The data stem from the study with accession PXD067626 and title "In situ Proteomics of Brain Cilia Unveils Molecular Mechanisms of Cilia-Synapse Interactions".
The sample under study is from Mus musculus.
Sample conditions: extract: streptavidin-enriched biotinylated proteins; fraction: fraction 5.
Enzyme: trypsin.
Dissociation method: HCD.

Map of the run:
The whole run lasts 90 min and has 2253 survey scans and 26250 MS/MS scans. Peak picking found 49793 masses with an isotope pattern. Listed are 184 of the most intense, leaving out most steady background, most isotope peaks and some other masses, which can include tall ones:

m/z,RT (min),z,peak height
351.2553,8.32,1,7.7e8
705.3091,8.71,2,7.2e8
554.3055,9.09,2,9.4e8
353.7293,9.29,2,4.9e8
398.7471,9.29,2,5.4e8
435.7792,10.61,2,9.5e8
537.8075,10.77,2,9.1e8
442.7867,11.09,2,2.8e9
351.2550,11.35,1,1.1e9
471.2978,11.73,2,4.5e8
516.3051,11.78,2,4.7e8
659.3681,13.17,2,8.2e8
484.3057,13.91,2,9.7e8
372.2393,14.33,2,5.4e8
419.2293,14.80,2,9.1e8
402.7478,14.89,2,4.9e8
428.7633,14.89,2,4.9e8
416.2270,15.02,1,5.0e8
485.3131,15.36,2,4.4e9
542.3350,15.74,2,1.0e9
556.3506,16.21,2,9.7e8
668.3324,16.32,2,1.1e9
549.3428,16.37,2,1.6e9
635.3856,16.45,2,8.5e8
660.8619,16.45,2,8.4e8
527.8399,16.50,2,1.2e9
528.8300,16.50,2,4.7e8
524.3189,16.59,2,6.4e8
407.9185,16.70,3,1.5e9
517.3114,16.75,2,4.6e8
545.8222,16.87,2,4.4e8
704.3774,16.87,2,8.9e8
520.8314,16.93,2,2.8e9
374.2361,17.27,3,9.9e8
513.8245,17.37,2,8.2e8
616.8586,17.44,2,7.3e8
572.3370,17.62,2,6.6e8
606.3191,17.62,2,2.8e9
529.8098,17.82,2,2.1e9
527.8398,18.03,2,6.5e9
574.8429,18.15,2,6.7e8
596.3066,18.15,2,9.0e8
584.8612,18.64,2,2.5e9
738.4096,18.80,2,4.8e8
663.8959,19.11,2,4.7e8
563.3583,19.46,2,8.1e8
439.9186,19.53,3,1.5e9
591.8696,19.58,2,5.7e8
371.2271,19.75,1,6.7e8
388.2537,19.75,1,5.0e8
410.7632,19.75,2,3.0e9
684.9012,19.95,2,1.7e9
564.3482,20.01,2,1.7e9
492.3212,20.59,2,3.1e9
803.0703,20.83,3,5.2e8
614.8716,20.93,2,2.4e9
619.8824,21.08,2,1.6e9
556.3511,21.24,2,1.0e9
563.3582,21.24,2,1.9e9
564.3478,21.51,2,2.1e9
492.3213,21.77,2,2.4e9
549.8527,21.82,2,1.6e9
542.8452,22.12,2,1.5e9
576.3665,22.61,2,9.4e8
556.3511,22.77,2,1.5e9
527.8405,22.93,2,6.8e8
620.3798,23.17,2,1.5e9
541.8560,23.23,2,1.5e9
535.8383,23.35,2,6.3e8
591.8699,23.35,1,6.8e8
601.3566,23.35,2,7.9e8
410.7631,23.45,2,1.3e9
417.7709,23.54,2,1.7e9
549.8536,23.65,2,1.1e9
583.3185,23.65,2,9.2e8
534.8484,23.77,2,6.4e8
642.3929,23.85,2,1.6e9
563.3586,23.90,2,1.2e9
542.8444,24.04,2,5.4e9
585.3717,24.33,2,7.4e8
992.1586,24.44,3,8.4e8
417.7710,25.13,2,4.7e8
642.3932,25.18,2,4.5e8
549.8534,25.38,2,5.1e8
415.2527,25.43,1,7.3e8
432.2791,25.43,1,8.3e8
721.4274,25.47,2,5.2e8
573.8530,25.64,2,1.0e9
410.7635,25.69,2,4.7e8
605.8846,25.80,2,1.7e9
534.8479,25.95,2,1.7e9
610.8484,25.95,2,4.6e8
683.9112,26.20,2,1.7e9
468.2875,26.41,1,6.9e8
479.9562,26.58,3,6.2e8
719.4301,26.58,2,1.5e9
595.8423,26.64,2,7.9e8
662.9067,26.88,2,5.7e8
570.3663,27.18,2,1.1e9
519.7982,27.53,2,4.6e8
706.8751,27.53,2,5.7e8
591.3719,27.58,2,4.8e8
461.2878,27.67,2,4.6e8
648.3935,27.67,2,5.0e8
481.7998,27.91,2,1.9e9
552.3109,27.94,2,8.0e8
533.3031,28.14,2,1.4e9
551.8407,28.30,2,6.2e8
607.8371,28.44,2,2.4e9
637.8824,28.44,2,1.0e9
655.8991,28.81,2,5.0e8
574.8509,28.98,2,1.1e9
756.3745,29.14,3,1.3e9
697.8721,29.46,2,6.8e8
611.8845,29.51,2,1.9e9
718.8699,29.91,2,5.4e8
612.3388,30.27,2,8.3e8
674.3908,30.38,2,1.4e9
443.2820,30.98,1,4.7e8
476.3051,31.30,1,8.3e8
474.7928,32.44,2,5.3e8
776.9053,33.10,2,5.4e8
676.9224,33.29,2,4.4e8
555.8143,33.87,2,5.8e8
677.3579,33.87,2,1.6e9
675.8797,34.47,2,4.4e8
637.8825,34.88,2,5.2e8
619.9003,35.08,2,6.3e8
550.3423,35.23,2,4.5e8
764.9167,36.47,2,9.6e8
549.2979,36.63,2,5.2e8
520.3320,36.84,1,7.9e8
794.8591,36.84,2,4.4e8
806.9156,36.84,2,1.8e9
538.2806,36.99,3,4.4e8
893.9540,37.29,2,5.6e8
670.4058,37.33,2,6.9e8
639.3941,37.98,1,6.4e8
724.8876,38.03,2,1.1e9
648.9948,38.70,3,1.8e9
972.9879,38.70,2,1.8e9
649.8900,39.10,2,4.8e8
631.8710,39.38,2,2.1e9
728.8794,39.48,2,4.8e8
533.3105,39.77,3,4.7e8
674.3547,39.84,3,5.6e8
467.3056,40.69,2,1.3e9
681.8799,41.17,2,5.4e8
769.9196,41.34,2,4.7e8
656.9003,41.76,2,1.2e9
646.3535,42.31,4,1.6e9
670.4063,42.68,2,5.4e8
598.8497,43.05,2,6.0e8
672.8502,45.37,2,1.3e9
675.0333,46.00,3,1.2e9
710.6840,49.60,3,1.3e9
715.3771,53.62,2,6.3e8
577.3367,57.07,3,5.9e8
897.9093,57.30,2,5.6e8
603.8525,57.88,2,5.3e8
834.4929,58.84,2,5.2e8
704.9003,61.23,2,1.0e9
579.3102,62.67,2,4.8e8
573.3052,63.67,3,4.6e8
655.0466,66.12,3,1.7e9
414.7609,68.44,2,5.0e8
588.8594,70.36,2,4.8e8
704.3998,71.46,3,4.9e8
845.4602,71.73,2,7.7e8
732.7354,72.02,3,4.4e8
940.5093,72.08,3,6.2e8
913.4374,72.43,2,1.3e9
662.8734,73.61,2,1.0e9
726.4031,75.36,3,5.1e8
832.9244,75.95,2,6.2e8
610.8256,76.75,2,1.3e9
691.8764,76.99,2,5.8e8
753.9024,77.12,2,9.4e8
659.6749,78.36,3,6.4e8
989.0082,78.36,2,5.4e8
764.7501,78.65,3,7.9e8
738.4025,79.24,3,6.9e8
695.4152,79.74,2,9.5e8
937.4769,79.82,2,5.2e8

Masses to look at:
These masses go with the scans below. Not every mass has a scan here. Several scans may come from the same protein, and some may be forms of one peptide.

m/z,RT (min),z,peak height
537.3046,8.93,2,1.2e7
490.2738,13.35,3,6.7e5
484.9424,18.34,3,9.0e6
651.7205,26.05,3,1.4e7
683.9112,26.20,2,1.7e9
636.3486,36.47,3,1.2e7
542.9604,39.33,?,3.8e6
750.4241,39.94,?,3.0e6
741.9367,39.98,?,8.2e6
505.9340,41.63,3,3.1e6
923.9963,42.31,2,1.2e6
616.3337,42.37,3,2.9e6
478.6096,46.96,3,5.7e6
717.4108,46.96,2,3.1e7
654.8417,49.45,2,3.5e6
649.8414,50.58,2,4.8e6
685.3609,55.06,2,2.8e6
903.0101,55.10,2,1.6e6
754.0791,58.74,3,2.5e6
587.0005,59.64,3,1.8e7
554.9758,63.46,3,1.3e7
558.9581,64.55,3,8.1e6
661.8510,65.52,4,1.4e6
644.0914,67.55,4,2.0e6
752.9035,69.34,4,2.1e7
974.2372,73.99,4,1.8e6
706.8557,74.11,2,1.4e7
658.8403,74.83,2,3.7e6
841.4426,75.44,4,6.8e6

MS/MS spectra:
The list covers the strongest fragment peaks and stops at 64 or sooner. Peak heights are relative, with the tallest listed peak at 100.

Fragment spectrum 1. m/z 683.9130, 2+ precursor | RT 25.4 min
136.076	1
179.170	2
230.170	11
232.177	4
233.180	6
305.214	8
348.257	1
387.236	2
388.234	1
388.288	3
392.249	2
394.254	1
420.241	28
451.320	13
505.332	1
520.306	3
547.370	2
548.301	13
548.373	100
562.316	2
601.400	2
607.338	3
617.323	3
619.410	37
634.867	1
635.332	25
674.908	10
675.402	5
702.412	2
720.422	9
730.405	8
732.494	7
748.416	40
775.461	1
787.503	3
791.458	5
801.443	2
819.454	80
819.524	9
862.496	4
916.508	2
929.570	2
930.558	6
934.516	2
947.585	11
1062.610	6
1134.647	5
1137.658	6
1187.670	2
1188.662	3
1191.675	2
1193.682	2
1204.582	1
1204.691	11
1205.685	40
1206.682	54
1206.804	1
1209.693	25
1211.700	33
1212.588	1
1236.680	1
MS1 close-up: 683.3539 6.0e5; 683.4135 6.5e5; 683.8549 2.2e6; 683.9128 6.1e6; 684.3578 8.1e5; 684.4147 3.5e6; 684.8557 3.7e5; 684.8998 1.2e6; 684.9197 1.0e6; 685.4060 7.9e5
Leading candidate: (tmtpro)-DQSIAPK(tmtpro) (firm)
Peak assignments: intact tag 305.21; a1 392.25; b1 420.24; y1 451.32; a2 520.31; b2 548.30; y2 548.37; y3-18 601.40; a3 607.34; b3-18 617.32; y3 619.41; b3 635.33; parent-18^2+ 674.91; parent-17^2+ 675.40; a4 720.42; b4-18 730.41; y4 732.49; b4 748.42; a5 791.46; b5-18 801.44; b5 819.45; y5 819.52; b6 916.51; y6-18 929.57; y6-17 930.56; y6 947.59

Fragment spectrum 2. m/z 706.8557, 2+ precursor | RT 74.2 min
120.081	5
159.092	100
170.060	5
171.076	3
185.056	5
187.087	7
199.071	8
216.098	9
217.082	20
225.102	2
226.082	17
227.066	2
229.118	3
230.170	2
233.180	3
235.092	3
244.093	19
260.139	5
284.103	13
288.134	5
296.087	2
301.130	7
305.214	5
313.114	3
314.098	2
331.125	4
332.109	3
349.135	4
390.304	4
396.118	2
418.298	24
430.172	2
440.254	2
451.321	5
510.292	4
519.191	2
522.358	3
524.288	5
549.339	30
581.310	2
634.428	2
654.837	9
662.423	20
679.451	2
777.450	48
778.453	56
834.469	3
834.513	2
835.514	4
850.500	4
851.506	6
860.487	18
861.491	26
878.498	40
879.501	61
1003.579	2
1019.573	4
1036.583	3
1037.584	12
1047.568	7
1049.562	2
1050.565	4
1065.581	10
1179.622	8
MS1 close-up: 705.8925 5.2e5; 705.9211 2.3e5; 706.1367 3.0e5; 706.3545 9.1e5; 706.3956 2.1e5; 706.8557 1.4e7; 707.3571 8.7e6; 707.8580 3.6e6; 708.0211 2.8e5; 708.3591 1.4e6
Leading candidate: (tmtpro)-LMLDTWNES (firm)
Peak assignments: imm. W 159.09; int. NE-28 216.10; y2-18 217.08; int. NE-18 226.08; int. LD 229.12; y2 235.09; int. NE 244.09; int. TW-28 260.14; int. TW 288.13; int. WN 301.13; intact tag 305.21; y3-18 331.13; y3-17 332.11; y3 349.14; a1 390.30; b1 418.30; int. WNE 430.17; b2 549.34; a3 634.43; b3 662.42; b4 777.45; a5 850.50; b5-18 860.49; b5 878.50

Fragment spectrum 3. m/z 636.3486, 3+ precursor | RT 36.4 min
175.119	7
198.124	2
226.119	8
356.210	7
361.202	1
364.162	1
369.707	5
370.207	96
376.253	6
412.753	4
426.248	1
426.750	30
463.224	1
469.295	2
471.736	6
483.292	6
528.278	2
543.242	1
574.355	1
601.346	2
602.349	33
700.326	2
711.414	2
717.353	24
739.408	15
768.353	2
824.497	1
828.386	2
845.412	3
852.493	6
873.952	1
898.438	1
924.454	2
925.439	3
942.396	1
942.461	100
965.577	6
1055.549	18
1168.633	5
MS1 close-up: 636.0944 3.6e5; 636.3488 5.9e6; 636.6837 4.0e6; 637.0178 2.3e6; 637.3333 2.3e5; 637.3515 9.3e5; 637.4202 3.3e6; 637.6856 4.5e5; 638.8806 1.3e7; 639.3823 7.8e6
Leading candidate: (tmtpro)-APEHIIPQPTQTDR (firm)
Peak assignments: y1 175.12; int. PQ-28 198.12; int. PQ 226.12; b4-18^2+ 361.20; int. PEH 364.16; b4^2+ 370.21; b1 376.25; b5^2+ 426.75; y8-17^2+ 463.22; y8^2+ 471.74; b6^2+ 483.29; y9^2+ 528.28; int. PTQTD 543.24; a3 574.36; b3 602.35; y6-17 700.33; a4 711.41; y6 717.35; b4 739.41; a5 824.50; y7-17 828.39; y7 845.41; b5 852.49; y8-18 924.45; y8-17 925.44; y8 942.46; b6 965.58; y9 1055.55; y10 1168.63

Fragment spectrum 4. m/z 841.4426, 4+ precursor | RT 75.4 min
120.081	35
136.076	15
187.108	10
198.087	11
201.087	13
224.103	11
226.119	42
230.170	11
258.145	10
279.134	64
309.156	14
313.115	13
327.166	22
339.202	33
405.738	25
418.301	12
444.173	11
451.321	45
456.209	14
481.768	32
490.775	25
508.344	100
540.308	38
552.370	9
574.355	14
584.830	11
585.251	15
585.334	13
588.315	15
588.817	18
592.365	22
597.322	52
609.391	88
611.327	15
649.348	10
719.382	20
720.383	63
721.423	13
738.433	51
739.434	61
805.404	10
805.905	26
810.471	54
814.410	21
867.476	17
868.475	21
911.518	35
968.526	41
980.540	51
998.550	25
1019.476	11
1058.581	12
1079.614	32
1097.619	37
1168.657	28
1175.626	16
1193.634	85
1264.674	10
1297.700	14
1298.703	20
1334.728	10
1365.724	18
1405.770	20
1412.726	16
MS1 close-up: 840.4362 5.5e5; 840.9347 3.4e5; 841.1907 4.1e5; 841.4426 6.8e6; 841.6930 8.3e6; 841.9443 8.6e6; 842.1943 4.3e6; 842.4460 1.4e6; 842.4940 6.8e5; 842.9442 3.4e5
Leading candidate: (tmtpro)-LSSFATSVAEDQSVASLTAPQTEETGK(tmtpro) (firm)
Peak assignments: imm. F 120.08; int. SV 187.11; int. AE 201.09; int. PQ 226.12; int. SVA 258.15; int. PQT-18 309.16; int. PQT 327.17; b1 418.30; int. AEDQ 444.17; y1 451.32; int. PQTE 456.21; y2 508.34; b3-18 574.36; int. PQTEE 585.25; y8-18^2+ 588.32; y8-18^2+ iso1 588.82; b3 592.37; y8^2+ 597.32; y3 609.39; b4-18 721.42; y4 738.43; b4 739.43; b5 810.47; y5 867.48; y14^2+ 868.48; b6 911.52; y6 968.53; b7-18 980.54; b7 998.55; b8-18 1079.61; b8 1097.62; b9 1168.66; y8-18 1175.63; y8 1193.63; y9 1264.67; b10 1297.70; b10 iso1 1298.70; y10 1365.72; b11 1412.73

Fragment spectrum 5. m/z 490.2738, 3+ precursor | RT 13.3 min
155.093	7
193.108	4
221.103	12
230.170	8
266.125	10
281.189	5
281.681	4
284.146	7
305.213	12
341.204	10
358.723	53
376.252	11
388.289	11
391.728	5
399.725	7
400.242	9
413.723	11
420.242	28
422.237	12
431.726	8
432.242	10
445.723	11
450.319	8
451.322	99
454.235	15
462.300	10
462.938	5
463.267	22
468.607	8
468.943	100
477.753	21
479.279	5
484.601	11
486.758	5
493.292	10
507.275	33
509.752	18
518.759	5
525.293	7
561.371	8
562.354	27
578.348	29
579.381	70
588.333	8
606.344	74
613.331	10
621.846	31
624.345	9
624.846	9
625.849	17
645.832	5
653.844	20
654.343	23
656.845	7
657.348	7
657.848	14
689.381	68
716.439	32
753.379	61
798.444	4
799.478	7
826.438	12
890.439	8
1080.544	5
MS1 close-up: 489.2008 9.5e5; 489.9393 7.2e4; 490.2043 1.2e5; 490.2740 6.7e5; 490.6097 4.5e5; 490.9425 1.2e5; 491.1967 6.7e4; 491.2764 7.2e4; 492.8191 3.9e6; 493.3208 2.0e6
Leading candidate: (tmtpro)-DSVM(ox)HQK(tmtpro) (firm)
Peak assignments: int. HQ 266.13; y2-17^2+ 281.68; intact tag 305.21; y3^2+ 358.72; y4-64^2+ 400.24; b1 420.24; y4^2+ 432.24; b5^2+ 445.72; y1 451.32; parent-64^3+ 468.94; a2 479.28; parent-17^3+ 484.60; y6-64^2+ 493.29; b2 507.28; b6^2+ 509.75; y6^2+ 525.29; y2-18 561.37; y2-17 562.35; a3 578.35; y2 579.38; b3-18 588.33; b3 606.34; b4-64 689.38; y3 716.44; b4 753.38; y4-64 799.48; b5-64 826.44; b5 890.44

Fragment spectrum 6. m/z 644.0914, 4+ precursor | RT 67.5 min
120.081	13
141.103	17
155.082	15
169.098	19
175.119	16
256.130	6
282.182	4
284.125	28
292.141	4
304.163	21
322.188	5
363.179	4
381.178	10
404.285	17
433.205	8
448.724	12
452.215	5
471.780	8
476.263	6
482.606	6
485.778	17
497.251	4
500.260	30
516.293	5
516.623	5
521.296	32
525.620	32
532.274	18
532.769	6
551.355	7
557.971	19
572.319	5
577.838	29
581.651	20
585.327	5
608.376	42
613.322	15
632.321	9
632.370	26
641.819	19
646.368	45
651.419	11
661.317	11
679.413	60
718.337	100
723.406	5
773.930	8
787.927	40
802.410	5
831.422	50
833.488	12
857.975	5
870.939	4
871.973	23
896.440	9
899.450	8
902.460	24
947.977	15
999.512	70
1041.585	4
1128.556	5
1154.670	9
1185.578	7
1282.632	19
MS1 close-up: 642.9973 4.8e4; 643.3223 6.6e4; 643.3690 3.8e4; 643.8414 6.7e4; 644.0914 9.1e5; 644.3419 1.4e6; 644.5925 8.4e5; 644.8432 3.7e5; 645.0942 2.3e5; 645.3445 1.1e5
Leading candidate: (tmtpro)-VFGAPGHALHPGEPALGEVEER (firm)
Peak assignments: imm. F 120.08; int. AP-28 141.10; int. PG 155.08; int. AP 169.10; y1 175.12; int. PAL 282.18; int. PGE 284.13; int. PGH 292.14; y2 304.16; int. HAL 322.19; int. APGH 363.18; int. PGEP 381.18; b1 404.29; y3 433.21; int. PGEPA 452.22; int. PGHAL 476.26; b12^3+ 482.61; b7^2+ 485.78; y9^2+ 500.26; b8^2+ 521.30; b13^3+ 525.62; y4 532.27; b2 551.36; b14^3+ 557.97; b9^2+ 577.84; b15^3+ 581.65; b3 608.38; int. PGHALH 613.32; y18^3+ 632.32; y12^2+ 641.82; b10^2+ 646.37; a4 651.42; y5 661.32; b4 679.41; y6 718.34; b12^2+ 723.41; b13^2+ 787.93; y15^2+ 802.41; y7 831.42; b6 833.49; y16^2+ 870.94; b15^2+ 871.97; y17^2+ 899.45; y8 902.46; y18^2+ 947.98; y9 999.51; b8 1041.59; y10 1128.56; b9 1154.67; y11 1185.58; y12 1282.63

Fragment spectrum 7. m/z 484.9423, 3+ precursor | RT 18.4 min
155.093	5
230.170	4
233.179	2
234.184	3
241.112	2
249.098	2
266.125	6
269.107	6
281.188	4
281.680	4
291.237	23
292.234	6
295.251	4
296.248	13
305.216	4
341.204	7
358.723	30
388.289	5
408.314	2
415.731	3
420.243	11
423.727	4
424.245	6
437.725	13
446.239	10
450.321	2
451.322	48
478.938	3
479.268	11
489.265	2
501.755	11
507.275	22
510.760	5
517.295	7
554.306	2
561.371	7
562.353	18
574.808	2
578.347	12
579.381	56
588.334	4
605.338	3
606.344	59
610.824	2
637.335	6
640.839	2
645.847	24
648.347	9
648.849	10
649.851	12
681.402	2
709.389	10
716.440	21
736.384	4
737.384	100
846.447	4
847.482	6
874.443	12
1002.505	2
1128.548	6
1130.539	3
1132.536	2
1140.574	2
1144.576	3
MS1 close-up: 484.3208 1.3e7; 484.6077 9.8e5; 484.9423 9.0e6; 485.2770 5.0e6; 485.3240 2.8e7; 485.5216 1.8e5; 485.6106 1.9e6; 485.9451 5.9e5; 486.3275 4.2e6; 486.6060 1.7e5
Relative to scan 5, this peptide measures about 15.99 Da lighter. Shared peaks include scan 5's b1, b2, b3, y1, y2, y3 and y3^2+. Moved by the same mass, divided by the ion's charge: scan 5's b4 to 737.38, b5 to 874.44, b5^2+ to 437.73, b6^2+ to 501.76, y4^2+ to 424.25.
Leading candidate: (tmtpro)-DSVMHQK(tmtpro) (firm)
Peak assignments: int. MH-28 241.11; int. HQ 266.13; int. MH 269.11; y2-17^2+ 281.68; intact tag 305.22; y3^2+ 358.72; y4-17^2+ 415.73; b1 420.24; y4^2+ 424.25; b5^2+ 437.73; y1 451.32; parent-18^3+ 478.94; parent-17^3+ 479.27; b2-18 489.27; b6^2+ 501.76; b2 507.28; y6^2+ 517.30; y2-18 561.37; y2-17 562.35; a3 578.35; y2 579.38; b3-18 588.33; b3 606.34; a4 709.39; y3 716.44; b4 737.38; a5 846.45; y4 847.48; b5 874.44; b6 1002.51

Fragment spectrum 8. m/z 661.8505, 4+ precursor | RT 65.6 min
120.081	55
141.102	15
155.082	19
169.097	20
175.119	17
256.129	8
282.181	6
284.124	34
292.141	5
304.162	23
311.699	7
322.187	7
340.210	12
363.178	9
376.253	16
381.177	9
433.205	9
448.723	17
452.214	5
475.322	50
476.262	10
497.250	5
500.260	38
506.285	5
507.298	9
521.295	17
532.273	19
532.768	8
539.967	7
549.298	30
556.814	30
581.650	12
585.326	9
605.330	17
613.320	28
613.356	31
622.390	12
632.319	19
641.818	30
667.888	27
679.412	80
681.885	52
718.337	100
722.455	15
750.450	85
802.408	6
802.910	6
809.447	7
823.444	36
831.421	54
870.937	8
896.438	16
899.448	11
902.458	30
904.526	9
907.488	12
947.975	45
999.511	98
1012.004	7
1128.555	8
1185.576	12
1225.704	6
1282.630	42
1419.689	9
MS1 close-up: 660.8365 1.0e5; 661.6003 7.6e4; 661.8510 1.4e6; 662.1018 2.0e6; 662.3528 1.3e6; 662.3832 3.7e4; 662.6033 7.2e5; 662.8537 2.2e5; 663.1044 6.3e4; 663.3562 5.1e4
Compared with scan 6, the neutral mass is about 71.04 Da heavier. Shared peaks include that scan's y11, y12, y12^2+, y15^2+, y16^2+, y17^2+, y18^2+ and y18^3+. Moved by the same mass: that scan's b1 to 475.32 (b2 here), b2 to 622.39 (b3 here), b3 to 679.41 (b4 here), b4 to 750.45 (b5 here), b6 to 904.53 (b7 here).
Leading candidate: (tmtpro)-AVFGAPGHALHPGEPALGEVEER (firm)
Peak assignments: imm. F 120.08; int. AP-28 141.10; int. PG 155.08; int. AP 169.10; y1 175.12; int. PAL 282.18; int. PGE 284.12; int. PGH 292.14; y2 304.16; int. HAL 322.19; int. APGH 363.18; b1 376.25; int. PGEP 381.18; y3 433.21; int. PGEPA 452.21; b2 475.32; int. PGHAL 476.26; y9^2+ 500.26; b13^3+ 506.29; b8^2+ 521.30; y4 532.27; b14^3+ 549.30; b9^2+ 556.81; b15^3+ 581.65; b16^3+ 605.33; int. PGHALH 613.32; b10^2+ 613.36; b3 622.39; y18^3+ 632.32; y12^2+ 641.82; b4 679.41; b11^2+ 681.89; y6 718.34; a5 722.46; b5 750.45; y15^2+ 802.41; y15^2+ iso1 802.91; b14^2+ 823.44; y7 831.42; y16^2+ 870.94; y17^2+ 899.45; y8 902.46; b7 904.53; b16^2+ 907.49; y18^2+ 947.98; y9 999.51; y20^2+ 1012.00; y10 1128.56; y11 1185.58; b10 1225.70; y12 1282.63; y13 1419.69

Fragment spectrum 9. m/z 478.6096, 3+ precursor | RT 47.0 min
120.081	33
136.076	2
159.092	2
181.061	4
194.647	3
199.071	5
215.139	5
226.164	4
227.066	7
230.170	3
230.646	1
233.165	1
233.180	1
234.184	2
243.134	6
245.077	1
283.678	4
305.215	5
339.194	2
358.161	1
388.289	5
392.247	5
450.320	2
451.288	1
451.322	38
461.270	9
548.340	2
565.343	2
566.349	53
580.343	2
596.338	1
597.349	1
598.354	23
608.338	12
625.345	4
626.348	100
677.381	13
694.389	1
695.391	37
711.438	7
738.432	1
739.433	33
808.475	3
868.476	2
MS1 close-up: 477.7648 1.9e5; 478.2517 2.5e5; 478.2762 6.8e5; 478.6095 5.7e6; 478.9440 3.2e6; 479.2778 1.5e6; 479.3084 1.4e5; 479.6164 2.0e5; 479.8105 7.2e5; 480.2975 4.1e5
Leading candidate: (tmtpro)-SSFLEDK(tmtpro) (good)
Peak assignments: imm. F 120.08; int. LE-28 215.14; y1^2+ 226.16; int. ED-18 227.07; int. LE 243.13; int. ED 245.08; y2^2+ 283.68; intact tag 305.22; y3-18^2+ 339.19; int. LED 358.16; b1 392.25; a2 451.29; y1 451.32; b2-18 461.27; y2-18 548.34; y2 566.35; a3 598.35; b3-18 608.34; b3 626.35; y3-18 677.38; y3 695.39; a4 711.44; b4 739.43; y4 808.48; b5 868.48

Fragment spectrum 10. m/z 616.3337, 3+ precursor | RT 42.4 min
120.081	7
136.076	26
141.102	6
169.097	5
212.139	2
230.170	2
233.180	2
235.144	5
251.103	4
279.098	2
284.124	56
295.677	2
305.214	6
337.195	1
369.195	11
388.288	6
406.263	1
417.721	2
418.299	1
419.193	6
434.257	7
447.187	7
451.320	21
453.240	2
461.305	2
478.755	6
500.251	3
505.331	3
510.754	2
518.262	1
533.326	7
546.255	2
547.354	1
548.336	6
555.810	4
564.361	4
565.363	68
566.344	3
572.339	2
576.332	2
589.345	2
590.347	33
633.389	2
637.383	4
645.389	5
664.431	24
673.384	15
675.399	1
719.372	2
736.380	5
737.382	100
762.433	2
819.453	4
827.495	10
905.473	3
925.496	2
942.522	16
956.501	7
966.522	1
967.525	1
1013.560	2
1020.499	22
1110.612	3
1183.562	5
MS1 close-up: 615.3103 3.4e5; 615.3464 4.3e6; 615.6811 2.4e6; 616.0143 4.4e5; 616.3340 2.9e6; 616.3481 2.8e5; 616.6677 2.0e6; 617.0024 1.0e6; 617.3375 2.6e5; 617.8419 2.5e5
Leading candidate: (tmtpro)-EVGM(ox)PADYVNK(tmtpro) (firm)
Peak assignments: imm. Y 136.08; int. PA-28 141.10; int. PA 169.10; int. DY-28 251.10; int. DY 279.10; int. PAD 284.12; intact tag 305.21; a1 406.26; b1 434.26; int. PADY 447.19; y1 451.32; a2 505.33; b2 533.33; int. PADYV 546.26; y2-18 547.35; y2-17 548.34; y7^2+ 555.81; y2 565.36; b3-18 572.34; b3 590.35; y3 664.43; b4-64 673.38; b4-18 719.37; b4 737.38; y4 827.50; b6 905.47; y5-17 925.50; y5 942.52; b7-64 956.50; y6 1013.56; b7 1020.50; y7 1110.61; b8 1183.56

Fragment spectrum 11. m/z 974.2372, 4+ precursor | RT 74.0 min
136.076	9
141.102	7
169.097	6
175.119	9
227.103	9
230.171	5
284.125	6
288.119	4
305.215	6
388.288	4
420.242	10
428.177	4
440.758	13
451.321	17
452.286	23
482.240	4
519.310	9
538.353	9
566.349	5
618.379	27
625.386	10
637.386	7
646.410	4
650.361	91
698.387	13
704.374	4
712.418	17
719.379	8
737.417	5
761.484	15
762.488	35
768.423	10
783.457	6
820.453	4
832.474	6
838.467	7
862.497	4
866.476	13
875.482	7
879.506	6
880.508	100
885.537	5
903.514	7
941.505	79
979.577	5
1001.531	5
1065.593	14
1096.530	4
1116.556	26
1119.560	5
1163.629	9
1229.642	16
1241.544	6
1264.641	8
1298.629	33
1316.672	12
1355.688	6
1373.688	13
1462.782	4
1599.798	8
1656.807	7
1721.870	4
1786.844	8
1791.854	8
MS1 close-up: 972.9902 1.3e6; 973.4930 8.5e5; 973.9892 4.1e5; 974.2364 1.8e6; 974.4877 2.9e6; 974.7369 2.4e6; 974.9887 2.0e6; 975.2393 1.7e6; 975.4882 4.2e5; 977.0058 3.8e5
Leading candidate: (tmtpro)-FPTSTYDLSGPEGPGPFEASQSAESAVPASSSK(tmtpro) (firm)
Peak assignments: imm. Y 136.08; int. GPE 284.13; int. EAS 288.12; intact tag 305.22; y6^2+ 440.76; y1 451.32; b1 452.29; y2 538.35; y3 625.39; y12-17^2+ 704.37; y4 712.42; b4 737.42; y5 783.46; b5-18 820.45; b5 838.47; y6-18 862.50; y6 880.51; y7 979.58; b6 1001.53; b7 1116.56; y20^2+ 1119.56; b8 1229.64; b9 1316.67; b10-18 1355.69; b10 1373.69; b12 1599.80; b13 1656.81

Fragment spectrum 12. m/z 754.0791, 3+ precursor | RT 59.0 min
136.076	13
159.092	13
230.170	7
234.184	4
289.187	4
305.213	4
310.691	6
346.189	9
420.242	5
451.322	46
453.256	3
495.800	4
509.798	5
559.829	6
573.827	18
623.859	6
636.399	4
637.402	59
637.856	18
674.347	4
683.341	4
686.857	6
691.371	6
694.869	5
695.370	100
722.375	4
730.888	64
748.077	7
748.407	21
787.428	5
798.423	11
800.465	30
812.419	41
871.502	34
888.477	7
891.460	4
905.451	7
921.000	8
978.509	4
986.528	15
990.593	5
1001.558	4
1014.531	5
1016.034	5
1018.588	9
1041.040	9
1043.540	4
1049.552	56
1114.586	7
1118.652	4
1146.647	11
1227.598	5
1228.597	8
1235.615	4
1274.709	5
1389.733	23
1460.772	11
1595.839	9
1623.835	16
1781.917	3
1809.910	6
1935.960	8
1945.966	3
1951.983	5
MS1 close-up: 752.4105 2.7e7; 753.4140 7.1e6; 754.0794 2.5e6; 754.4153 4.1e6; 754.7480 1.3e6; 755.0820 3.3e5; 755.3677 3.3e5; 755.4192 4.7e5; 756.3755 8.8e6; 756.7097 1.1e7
Leading candidate: (tmtpro)-DRDITLQQDAYWK(tmtpro) (firm)
Peak assignments: imm. Y 136.08; imm. W 159.09; intact tag 305.21; y2-17^2+ 310.69; b3^2+ 346.19; b1 420.24; y1 451.32; b5^2+ 453.26; b6^2+ 509.80; b7^2+ 573.83; y2 637.40; b8^2+ 637.86; b3-17 674.35; b9-17^2+ 686.86; b3 691.37; b9^2+ 695.37; b10-17^2+ 722.38; b10^2+ 730.89; parent-18^3+ 748.08; parent-17^3+ 748.41; b4-17 787.43; y3 800.47; b11^2+ 812.42; y4 871.50; b5-17 888.48; y12^2+ 921.00; y5 986.53; a6 990.59; b6-17 1001.56; b6 1018.59; y6 1114.59; a7 1118.65; b7 1146.65; b8 1274.71; b9 1389.73; b10 1460.77; a11 1595.84; b11 1623.84; a12 1781.92; b12 1809.91

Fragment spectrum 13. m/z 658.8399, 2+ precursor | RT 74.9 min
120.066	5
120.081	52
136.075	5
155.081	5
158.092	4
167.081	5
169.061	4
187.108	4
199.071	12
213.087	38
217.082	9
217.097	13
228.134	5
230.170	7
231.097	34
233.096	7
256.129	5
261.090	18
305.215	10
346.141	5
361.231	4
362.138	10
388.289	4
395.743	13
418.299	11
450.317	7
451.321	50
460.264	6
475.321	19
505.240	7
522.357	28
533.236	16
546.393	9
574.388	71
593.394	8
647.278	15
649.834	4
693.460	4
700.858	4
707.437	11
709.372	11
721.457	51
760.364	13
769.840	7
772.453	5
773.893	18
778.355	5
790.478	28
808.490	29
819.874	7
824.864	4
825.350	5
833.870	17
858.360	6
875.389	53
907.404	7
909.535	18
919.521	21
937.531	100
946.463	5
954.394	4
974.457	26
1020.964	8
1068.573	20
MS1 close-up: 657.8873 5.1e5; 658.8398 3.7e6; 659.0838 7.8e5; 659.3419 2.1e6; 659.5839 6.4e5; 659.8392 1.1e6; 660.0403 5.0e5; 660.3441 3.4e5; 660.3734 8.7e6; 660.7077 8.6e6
Leading candidate: (tmtpro)-LGVFSEMET (firm)
Peak assignments: y1 120.07; imm. F 120.08; int. SE-18 199.07; int. SE 217.08; y2-18 231.10; int. EM-28 233.10; int. EM 261.09; intact tag 305.22; y3-18 362.14; b1 418.30; b2 475.32; a3 546.39; b3 574.39; parent-18^2+ 649.83; a4 693.46; b4 721.46; b5-18 790.48; b5 808.49; a6 909.54; b6-18 919.52; b6 937.53; b7 1068.57

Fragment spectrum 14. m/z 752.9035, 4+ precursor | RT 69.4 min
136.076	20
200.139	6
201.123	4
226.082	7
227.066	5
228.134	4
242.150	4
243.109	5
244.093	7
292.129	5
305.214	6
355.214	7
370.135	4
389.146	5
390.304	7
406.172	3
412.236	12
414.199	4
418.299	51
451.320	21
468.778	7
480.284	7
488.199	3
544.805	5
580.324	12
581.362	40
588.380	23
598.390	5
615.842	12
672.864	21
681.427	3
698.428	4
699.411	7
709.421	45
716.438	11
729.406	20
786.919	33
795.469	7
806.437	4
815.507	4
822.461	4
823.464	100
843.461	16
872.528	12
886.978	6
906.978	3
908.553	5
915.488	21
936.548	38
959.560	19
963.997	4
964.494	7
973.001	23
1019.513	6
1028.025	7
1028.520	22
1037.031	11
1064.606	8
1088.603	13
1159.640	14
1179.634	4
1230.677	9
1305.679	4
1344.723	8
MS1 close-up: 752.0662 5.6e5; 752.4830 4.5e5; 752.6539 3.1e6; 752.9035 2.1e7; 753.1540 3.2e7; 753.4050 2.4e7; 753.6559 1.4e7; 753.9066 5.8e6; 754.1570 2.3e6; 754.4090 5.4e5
Leading candidate: (tmtpro)-IYQNIQDGSLDLNAAESGVQHK(tmtpro) (firm)
Peak assignments: imm. Y 136.08; int. NI-28 200.14; int. SL 201.12; int. NI 228.13; int. IQ 242.15; int. QN 243.11; int. QD 244.09; int. YQ 292.13; intact tag 305.21; a1 390.30; int. YQN 406.17; int. IQDG 414.20; b1 418.30; y1 451.32; y6^2+ 480.28; y7^2+ 544.81; y8^2+ 580.32; b2 581.36; y2 588.38; y9^2+ 615.84; y10^2+ 672.86; a3 681.43; y3-18 698.43; y3-17 699.41; b3 709.42; y3 716.44; y11^2+ 729.41; y12^2+ 786.92; a4 795.47; b4-17 806.44; y4 815.51; b4 823.46; y13^2+ 843.46; y5 872.53; y14^2+ 886.98; y15-17^2+ 906.98; a5 908.55; y15^2+ 915.49; b5 936.55; y6 959.56; y16-18^2+ 964.00; y16-17^2+ 964.49; y16^2+ 973.00; y17-18^2+ 1028.03; y17-17^2+ 1028.52; y17^2+ 1037.03; b6 1064.61; y7 1088.60; y8 1159.64; b7 1179.63; y9 1230.68; b9-18 1305.68; y10 1344.72

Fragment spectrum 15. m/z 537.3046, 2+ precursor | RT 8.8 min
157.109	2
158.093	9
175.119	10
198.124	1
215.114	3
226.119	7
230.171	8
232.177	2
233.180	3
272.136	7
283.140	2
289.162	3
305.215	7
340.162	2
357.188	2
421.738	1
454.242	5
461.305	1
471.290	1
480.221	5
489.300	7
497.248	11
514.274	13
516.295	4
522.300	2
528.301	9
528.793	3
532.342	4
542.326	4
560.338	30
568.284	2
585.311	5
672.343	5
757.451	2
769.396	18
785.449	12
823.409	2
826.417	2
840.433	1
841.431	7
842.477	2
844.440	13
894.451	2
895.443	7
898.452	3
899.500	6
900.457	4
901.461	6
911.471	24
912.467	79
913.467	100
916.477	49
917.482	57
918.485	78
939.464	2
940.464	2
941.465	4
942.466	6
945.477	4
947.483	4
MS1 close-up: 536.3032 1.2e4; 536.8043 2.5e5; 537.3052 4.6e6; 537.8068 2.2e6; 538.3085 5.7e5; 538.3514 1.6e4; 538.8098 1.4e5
Leading candidate: (tmtpro)-PSAPQGGR (firm)
Peak assignments: y1-18 157.11; y1-17 158.09; y1 175.12; y2-17 215.11; y3-17 272.14; int. PQG 283.14; y3 289.16; intact tag 305.22; int. PQGG 340.16; a2 461.31; b2-18 471.29; b2 489.30; y5-17 497.25; y5 514.27; parent-18^2+ 528.30; parent-17^2+ 528.79; a3 532.34; b3-18 542.33; b3 560.34; y6-17 568.28; y6 585.31; y7 672.34; a5 757.45; b5 785.45; b6 842.48; b7 899.50

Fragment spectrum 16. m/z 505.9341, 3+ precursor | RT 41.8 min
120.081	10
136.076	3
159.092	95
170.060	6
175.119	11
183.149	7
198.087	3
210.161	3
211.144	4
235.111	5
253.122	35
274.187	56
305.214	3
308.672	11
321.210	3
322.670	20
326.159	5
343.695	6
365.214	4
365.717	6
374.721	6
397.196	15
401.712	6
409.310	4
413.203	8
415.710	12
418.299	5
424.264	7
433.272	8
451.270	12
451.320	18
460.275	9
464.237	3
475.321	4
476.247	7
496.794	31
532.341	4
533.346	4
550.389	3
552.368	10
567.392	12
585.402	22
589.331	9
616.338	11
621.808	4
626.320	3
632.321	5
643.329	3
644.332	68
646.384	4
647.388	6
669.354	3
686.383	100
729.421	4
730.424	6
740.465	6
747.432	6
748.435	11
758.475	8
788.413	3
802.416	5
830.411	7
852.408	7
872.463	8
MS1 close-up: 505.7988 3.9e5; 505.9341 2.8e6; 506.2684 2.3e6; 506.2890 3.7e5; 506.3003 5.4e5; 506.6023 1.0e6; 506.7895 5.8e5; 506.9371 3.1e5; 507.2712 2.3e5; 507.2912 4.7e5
Leading candidate: (tmtpro)-SDHWPLSDVR (firm)
Peak assignments: imm. W 159.09; y1 175.12; int. PL-28 183.15; int. PL 211.14; y2 274.19; intact tag 305.21; b3^2+ 322.67; y6^2+ 343.70; int. PLSD 413.20; b4^2+ 415.71; b5^2+ 464.24; y4 476.25; y5 589.33; a3 616.34; b8^2+ 621.81; b3-18 626.32; b3 644.33; y6-17 669.35; y6 686.38; a4 802.42; b4 830.41; y7 872.46

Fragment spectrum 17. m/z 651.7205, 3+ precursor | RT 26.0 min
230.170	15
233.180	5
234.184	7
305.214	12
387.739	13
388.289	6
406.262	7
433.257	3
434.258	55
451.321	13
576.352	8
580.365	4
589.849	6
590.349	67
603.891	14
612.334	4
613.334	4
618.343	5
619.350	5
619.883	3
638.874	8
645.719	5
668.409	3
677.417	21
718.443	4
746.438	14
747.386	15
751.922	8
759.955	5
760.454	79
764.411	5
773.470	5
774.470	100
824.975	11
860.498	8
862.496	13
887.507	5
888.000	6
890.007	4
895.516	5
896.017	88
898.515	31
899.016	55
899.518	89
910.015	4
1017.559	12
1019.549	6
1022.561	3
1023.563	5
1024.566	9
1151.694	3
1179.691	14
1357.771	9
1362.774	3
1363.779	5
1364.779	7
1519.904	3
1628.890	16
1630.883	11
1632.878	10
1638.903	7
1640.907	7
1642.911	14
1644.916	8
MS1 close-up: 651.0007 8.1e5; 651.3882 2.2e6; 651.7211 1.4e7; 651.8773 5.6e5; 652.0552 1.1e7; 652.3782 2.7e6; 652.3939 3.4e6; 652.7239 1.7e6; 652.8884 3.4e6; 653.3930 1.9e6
Leading candidate: (tmtpro)-EPSEK(tmtpro)PPEK(tmtpro) (firm)
Peak assignments: intact tag 305.21; y4^2+ 387.74; a1 406.26; b1 434.26; y1 451.32; y2 580.37; b5^2+ 590.35; y5^2+ 603.89; b3 618.34; b6^2+ 638.87; parent-18^3+ 645.72; y6^2+ 668.41; y3 677.42; int. PSEK(tmtpro) 746.44; b4 747.39; b8^2+ 751.92; y8^2+ 760.45; y4 774.47; a5 1151.69; b5 1179.69; y8 1519.90

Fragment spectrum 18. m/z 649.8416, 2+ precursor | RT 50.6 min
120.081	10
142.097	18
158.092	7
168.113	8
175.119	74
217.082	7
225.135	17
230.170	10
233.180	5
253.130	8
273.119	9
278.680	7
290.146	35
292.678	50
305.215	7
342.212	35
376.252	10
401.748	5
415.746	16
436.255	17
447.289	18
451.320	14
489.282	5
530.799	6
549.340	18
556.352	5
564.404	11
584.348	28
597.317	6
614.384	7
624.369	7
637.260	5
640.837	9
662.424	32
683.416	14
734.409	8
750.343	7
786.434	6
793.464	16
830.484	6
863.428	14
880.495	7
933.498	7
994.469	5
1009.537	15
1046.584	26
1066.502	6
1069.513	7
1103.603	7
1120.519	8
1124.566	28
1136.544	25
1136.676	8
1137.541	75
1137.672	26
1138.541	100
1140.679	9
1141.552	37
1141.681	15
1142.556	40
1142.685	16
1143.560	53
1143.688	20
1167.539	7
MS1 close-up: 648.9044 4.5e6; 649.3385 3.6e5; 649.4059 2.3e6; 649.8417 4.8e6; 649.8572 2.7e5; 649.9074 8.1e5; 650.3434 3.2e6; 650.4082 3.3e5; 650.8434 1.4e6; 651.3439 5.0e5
Leading candidate: (tmtpro)-MLIMSEDR (firm)
Peak assignments: y1-17 158.09; y1 175.12; y2-17 273.12; y2 290.15; intact tag 305.22; b1 436.26; b2 549.34; y5 637.26; parent-18^2+ 640.84; b3 662.42; y6 750.34; b4 793.46; y7 863.43; b5 880.50; b6 1009.54; b7 1124.57

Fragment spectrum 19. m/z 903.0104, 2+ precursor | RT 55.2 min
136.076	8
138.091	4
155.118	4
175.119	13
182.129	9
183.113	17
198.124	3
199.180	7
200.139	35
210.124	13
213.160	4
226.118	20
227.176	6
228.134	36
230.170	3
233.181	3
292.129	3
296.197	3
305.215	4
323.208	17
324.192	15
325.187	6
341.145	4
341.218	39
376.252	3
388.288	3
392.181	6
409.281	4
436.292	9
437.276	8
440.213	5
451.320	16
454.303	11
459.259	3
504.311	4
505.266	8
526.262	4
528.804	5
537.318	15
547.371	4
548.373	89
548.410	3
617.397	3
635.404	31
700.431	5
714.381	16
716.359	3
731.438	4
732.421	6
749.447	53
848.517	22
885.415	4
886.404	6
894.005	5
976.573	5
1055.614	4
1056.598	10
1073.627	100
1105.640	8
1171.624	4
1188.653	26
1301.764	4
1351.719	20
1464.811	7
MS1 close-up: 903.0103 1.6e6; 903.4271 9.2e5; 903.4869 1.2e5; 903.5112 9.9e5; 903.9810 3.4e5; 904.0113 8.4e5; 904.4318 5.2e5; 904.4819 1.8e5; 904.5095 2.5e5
Leading candidate: QVLLYDPQVNSPK(tmtpro) (firm)
Peak assignments: imm. Y 136.08; int. PQ-28 198.12; int. LL-28 199.18; a2 200.14; b2-18 210.12; int. VL 213.16; int. PQ 226.12; int. LL 227.18; b2 228.13; intact tag 305.22; b3-18 323.21; b3-17 324.19; int. PQV 325.19; int. DPQ 341.15; b3 341.22; int. LYD 392.18; b4-18 436.29; b4-17 437.28; int. DPQV 440.21; y1 451.32; b4 454.30; int. LLYD 505.27; int. PQVNS 526.26; y7-17^2+ 528.80; y7^2+ 537.32; y2 548.37; y3-18 617.40; y3 635.40; b6-18 714.38; y4-18 731.44; y4-17 732.42; y4 749.45; y5 848.52; parent-18^2+ 894.01; y6 976.57; y7-18 1055.61; y7-17 1056.60; y7 1073.63; y8-17 1171.62; y8 1188.65; y9 1351.72; y10 1464.81

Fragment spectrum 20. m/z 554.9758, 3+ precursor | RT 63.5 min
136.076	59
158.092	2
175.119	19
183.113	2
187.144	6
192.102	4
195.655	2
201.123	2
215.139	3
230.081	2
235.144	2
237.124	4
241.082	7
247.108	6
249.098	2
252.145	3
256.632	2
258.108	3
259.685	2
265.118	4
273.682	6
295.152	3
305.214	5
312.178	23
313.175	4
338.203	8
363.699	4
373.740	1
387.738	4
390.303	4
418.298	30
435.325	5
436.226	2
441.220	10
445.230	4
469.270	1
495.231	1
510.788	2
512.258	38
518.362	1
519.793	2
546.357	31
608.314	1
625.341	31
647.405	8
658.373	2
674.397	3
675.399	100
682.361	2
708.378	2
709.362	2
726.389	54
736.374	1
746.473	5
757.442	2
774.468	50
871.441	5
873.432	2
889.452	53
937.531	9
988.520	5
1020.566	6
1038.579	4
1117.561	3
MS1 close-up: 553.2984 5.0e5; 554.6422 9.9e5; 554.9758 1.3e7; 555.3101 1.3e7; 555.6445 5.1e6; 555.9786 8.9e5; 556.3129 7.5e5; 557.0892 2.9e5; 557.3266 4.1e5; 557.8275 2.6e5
Leading candidate: (tmtpro)-LQEVYTLAEHR (firm)
Peak assignments: imm. Y 136.08; y1-17 158.09; y1 175.12; int. TL-28 187.14; int. TL 215.14; int. YT-28 237.12; int. YT-18 247.11; y4^2+ 256.63; int. QE 258.11; int. YT 265.12; y2-17 295.15; intact tag 305.21; y2 312.18; y5^2+ 313.18; y6^2+ 363.70; a1 390.30; b1 418.30; y7-18^2+ 436.23; y3 441.22; y7^2+ 445.23; y4-17 495.23; y4 512.26; a2 518.36; b2 546.36; y5-17 608.31; y5 625.34; a3 647.41; b3-17 658.37; b3 675.40; y6-18 708.38; y6-17 709.36; y6 726.39; a4 746.47; b4-17 757.44; b4 774.47; y7-18 871.44; y7 889.45; b5 937.53; y8 988.52; b6-18 1020.57; b6 1038.58; y9 1117.56

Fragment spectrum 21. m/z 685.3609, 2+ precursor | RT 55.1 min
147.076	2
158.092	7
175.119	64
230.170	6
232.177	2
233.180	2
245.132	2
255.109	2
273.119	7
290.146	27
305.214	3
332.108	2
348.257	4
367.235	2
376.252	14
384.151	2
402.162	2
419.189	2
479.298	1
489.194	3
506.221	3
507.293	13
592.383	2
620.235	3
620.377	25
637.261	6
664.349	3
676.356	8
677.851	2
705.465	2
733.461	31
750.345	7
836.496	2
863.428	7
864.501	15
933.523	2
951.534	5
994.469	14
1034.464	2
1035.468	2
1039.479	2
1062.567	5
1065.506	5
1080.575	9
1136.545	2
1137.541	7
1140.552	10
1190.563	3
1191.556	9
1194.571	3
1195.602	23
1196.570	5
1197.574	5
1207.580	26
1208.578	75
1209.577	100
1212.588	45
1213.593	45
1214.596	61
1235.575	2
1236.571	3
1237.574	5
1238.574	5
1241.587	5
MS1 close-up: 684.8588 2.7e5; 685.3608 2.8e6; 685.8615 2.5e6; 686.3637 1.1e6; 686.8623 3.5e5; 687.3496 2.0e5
Relative to scan 18, this peptide measures about 71.04 Da heavier. Recurring here: scan 18's y1, y2, y5, y6 and y7. Moved by the same mass: that scan's b1 to 507.29 (b2 here), b2 to 620.38 (b3 here), b3 to 733.46 (b4 here), b4 to 864.50 (b5 here), b5 to 951.53 (b6 here).
Leading candidate: (tmtpro)-AMLIMSEDR (firm)
Peak assignments: y1-17 158.09; y1 175.12; int. ML 245.13; y2-17 273.12; y2 290.15; intact tag 305.21; int. SED 332.11; a1 348.26; b1 376.25; y3-17 402.16; y3 419.19; a2 479.30; y4-17 489.19; y4 506.22; b2 507.29; a3 592.38; y5-17 620.24; b3 620.38; y5 637.26; parent-18^2+ 676.36; a4 705.47; b4 733.46; y6 750.35; y7 863.43; b5 864.50; b6-18 933.52; b6 951.53; y8 994.47; b7-18 1062.57; b7 1080.58; b8 1195.60

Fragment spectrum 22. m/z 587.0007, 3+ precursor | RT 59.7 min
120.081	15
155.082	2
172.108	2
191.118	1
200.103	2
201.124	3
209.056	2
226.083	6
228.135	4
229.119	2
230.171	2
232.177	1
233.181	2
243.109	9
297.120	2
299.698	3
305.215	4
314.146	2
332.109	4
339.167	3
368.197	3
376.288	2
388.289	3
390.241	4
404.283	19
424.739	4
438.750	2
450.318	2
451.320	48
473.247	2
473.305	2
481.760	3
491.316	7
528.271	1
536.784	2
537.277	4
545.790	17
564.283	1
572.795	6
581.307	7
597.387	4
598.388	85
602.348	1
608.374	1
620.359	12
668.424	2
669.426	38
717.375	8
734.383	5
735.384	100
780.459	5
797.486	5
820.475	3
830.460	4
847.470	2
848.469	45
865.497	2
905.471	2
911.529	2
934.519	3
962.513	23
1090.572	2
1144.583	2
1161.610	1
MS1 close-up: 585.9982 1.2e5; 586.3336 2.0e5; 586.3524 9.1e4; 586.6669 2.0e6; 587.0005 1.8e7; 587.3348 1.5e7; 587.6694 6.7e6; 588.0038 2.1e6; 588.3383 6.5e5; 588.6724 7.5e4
Leading candidate: (tmtpro)-VSEDLNQAFK(tmtpro) (firm)
Peak assignments: imm. F 120.08; int. QA-28 172.11; int. QA 200.10; int. DL-28 201.12; int. LN 228.14; int. DL 229.12; int. NQ 243.11; y2^2+ 299.70; intact tag 305.22; int. NQA 314.15; int. SED 332.11; a1 376.29; b1 404.28; y1 451.32; b2-18 473.31; b2 491.32; y2 598.39; b3-18 602.35; b3 620.36; y3 669.43; b4-18 717.38; b4 735.38; y4-17 780.46; y4 797.49; a5 820.48; b5-18 830.46; b5 848.47; y5 911.53; a6 934.52; b6 962.51; b7 1090.57; b8-17 1144.58; b8 1161.61

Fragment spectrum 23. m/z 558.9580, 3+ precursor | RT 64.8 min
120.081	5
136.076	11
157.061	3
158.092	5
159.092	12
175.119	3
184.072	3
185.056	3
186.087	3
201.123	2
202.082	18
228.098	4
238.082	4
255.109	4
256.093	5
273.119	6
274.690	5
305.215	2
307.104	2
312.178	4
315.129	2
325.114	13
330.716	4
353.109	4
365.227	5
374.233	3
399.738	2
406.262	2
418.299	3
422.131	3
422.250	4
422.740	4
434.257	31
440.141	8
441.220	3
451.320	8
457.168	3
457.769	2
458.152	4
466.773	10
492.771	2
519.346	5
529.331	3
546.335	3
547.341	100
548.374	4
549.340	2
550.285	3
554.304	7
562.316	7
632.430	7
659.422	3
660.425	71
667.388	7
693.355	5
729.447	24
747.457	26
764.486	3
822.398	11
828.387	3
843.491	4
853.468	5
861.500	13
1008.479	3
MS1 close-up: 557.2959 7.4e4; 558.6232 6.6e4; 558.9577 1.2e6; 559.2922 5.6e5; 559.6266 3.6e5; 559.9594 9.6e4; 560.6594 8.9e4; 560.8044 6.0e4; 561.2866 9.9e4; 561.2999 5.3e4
Leading candidate: (tmtpro)-EQMEWLIEHR (firm)
Peak assignments: y1-17 158.09; imm. W 159.09; y1 175.12; intact tag 305.22; y2 312.18; a1 406.26; b1 434.26; y3 441.22; y4 554.30; b2 562.32; y5 667.39; b3 693.36; b4 822.40; y6 853.47; b5 1008.48

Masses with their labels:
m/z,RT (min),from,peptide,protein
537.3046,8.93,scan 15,(tmtpro)-PSAPQGGR,Rab14
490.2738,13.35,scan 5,(tmtpro)-DSVM(ox)HQK(tmtpro),Map1a
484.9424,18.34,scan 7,(tmtpro)-DSVMHQK(tmtpro),Map1a
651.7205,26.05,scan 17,(tmtpro)-EPSEK(tmtpro)PPEK(tmtpro),Map1a
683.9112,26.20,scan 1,(tmtpro)-DQSIAPK(tmtpro),Rpn2
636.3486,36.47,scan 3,(tmtpro)-APEHIIPQPTQTDR,Map1a
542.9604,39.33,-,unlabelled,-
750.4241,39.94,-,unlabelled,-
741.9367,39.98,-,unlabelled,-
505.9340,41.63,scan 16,(tmtpro)-SDHWPLSDVR,Fibp
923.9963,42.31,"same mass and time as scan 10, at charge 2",(tmtpro)-EVGM(ox)PADYVNK(tmtpro),Cul5
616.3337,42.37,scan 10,(tmtpro)-EVGM(ox)PADYVNK(tmtpro),Cul5
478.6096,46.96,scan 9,(tmtpro)-SSFLEDK(tmtpro),Map1a
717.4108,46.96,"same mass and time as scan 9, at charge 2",(tmtpro)-SSFLEDK(tmtpro),Map1a
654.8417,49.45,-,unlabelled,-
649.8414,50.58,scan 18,(tmtpro)-MLIMSEDR,Hadhb
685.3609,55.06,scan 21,(tmtpro)-AMLIMSEDR,Hadhb
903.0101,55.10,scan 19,QVLLYDPQVNSPK(tmtpro),Cul5
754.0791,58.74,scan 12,(tmtpro)-DRDITLQQDAYWK(tmtpro),Map1a
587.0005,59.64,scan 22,(tmtpro)-VSEDLNQAFK(tmtpro),Cul5
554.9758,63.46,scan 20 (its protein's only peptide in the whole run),(tmtpro)-LQEVYTLAEHR,Ipo8 (rests on one peptide)
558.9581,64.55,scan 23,(tmtpro)-EQMEWLIEHR,Cul5
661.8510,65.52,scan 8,(tmtpro)-AVFGAPGHALHPGEPALGEVEER,Map1a
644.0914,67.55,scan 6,(tmtpro)-VFGAPGHALHPGEPALGEVEER,Map1a
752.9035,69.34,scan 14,(tmtpro)-IYQNIQDGSLDLNAAESGVQHK(tmtpro),Rab14
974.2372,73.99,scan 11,(tmtpro)-FPTSTYDLSGPEGPGPFEASQSAESAVPASSSK(tmtpro),Map1a
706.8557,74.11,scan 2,(tmtpro)-LMLDTWNES,Cul5
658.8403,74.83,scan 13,(tmtpro)-LGVFSEMET,Fibp
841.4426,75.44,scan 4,(tmtpro)-LSSFATSVAEDQSVASLTAPQTEETGK(tmtpro),Map1a

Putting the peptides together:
- Scans 2, 10, 19, 22 and 23: 5 peptides of Cullin-5 (Cul5, Q9D5V5). These scans cover residues 138-146, 482-492, 502-511, 646-658 and 755-764 of its 780 residues.
- Scans 3, 4, 5, 6, 7, 8, 9, 11, 12 and 17: 9 peptides of Microtubule-associated protein 1A (Map1a, Q9QYR6). These scans cover residues 365-373, 767-799, 837-863, 956-978, 1369-1375, 1486-1499, 1561-1567 and 1658-1670 of its 2776 residues.
- Scans 13 and 16: 2 peptides of Acidic fibroblast growth factor intracellular-binding protein (Fibp, Q9JI19). These scans cover residues 262-270 and 309-318 of its 357 residues.
- Scans 14 and 15: 2 peptides of Ras-related protein Rab-14 (Rab14, Q91V41). These scans cover residues 172-201 of its 215 residues.
- Scans 18 and 21: 2 peptides of Trifunctional enzyme subunit beta, mitochondrial (Hadhb, Q99JY0). These scans cover residues 318-326 of its 475 residues.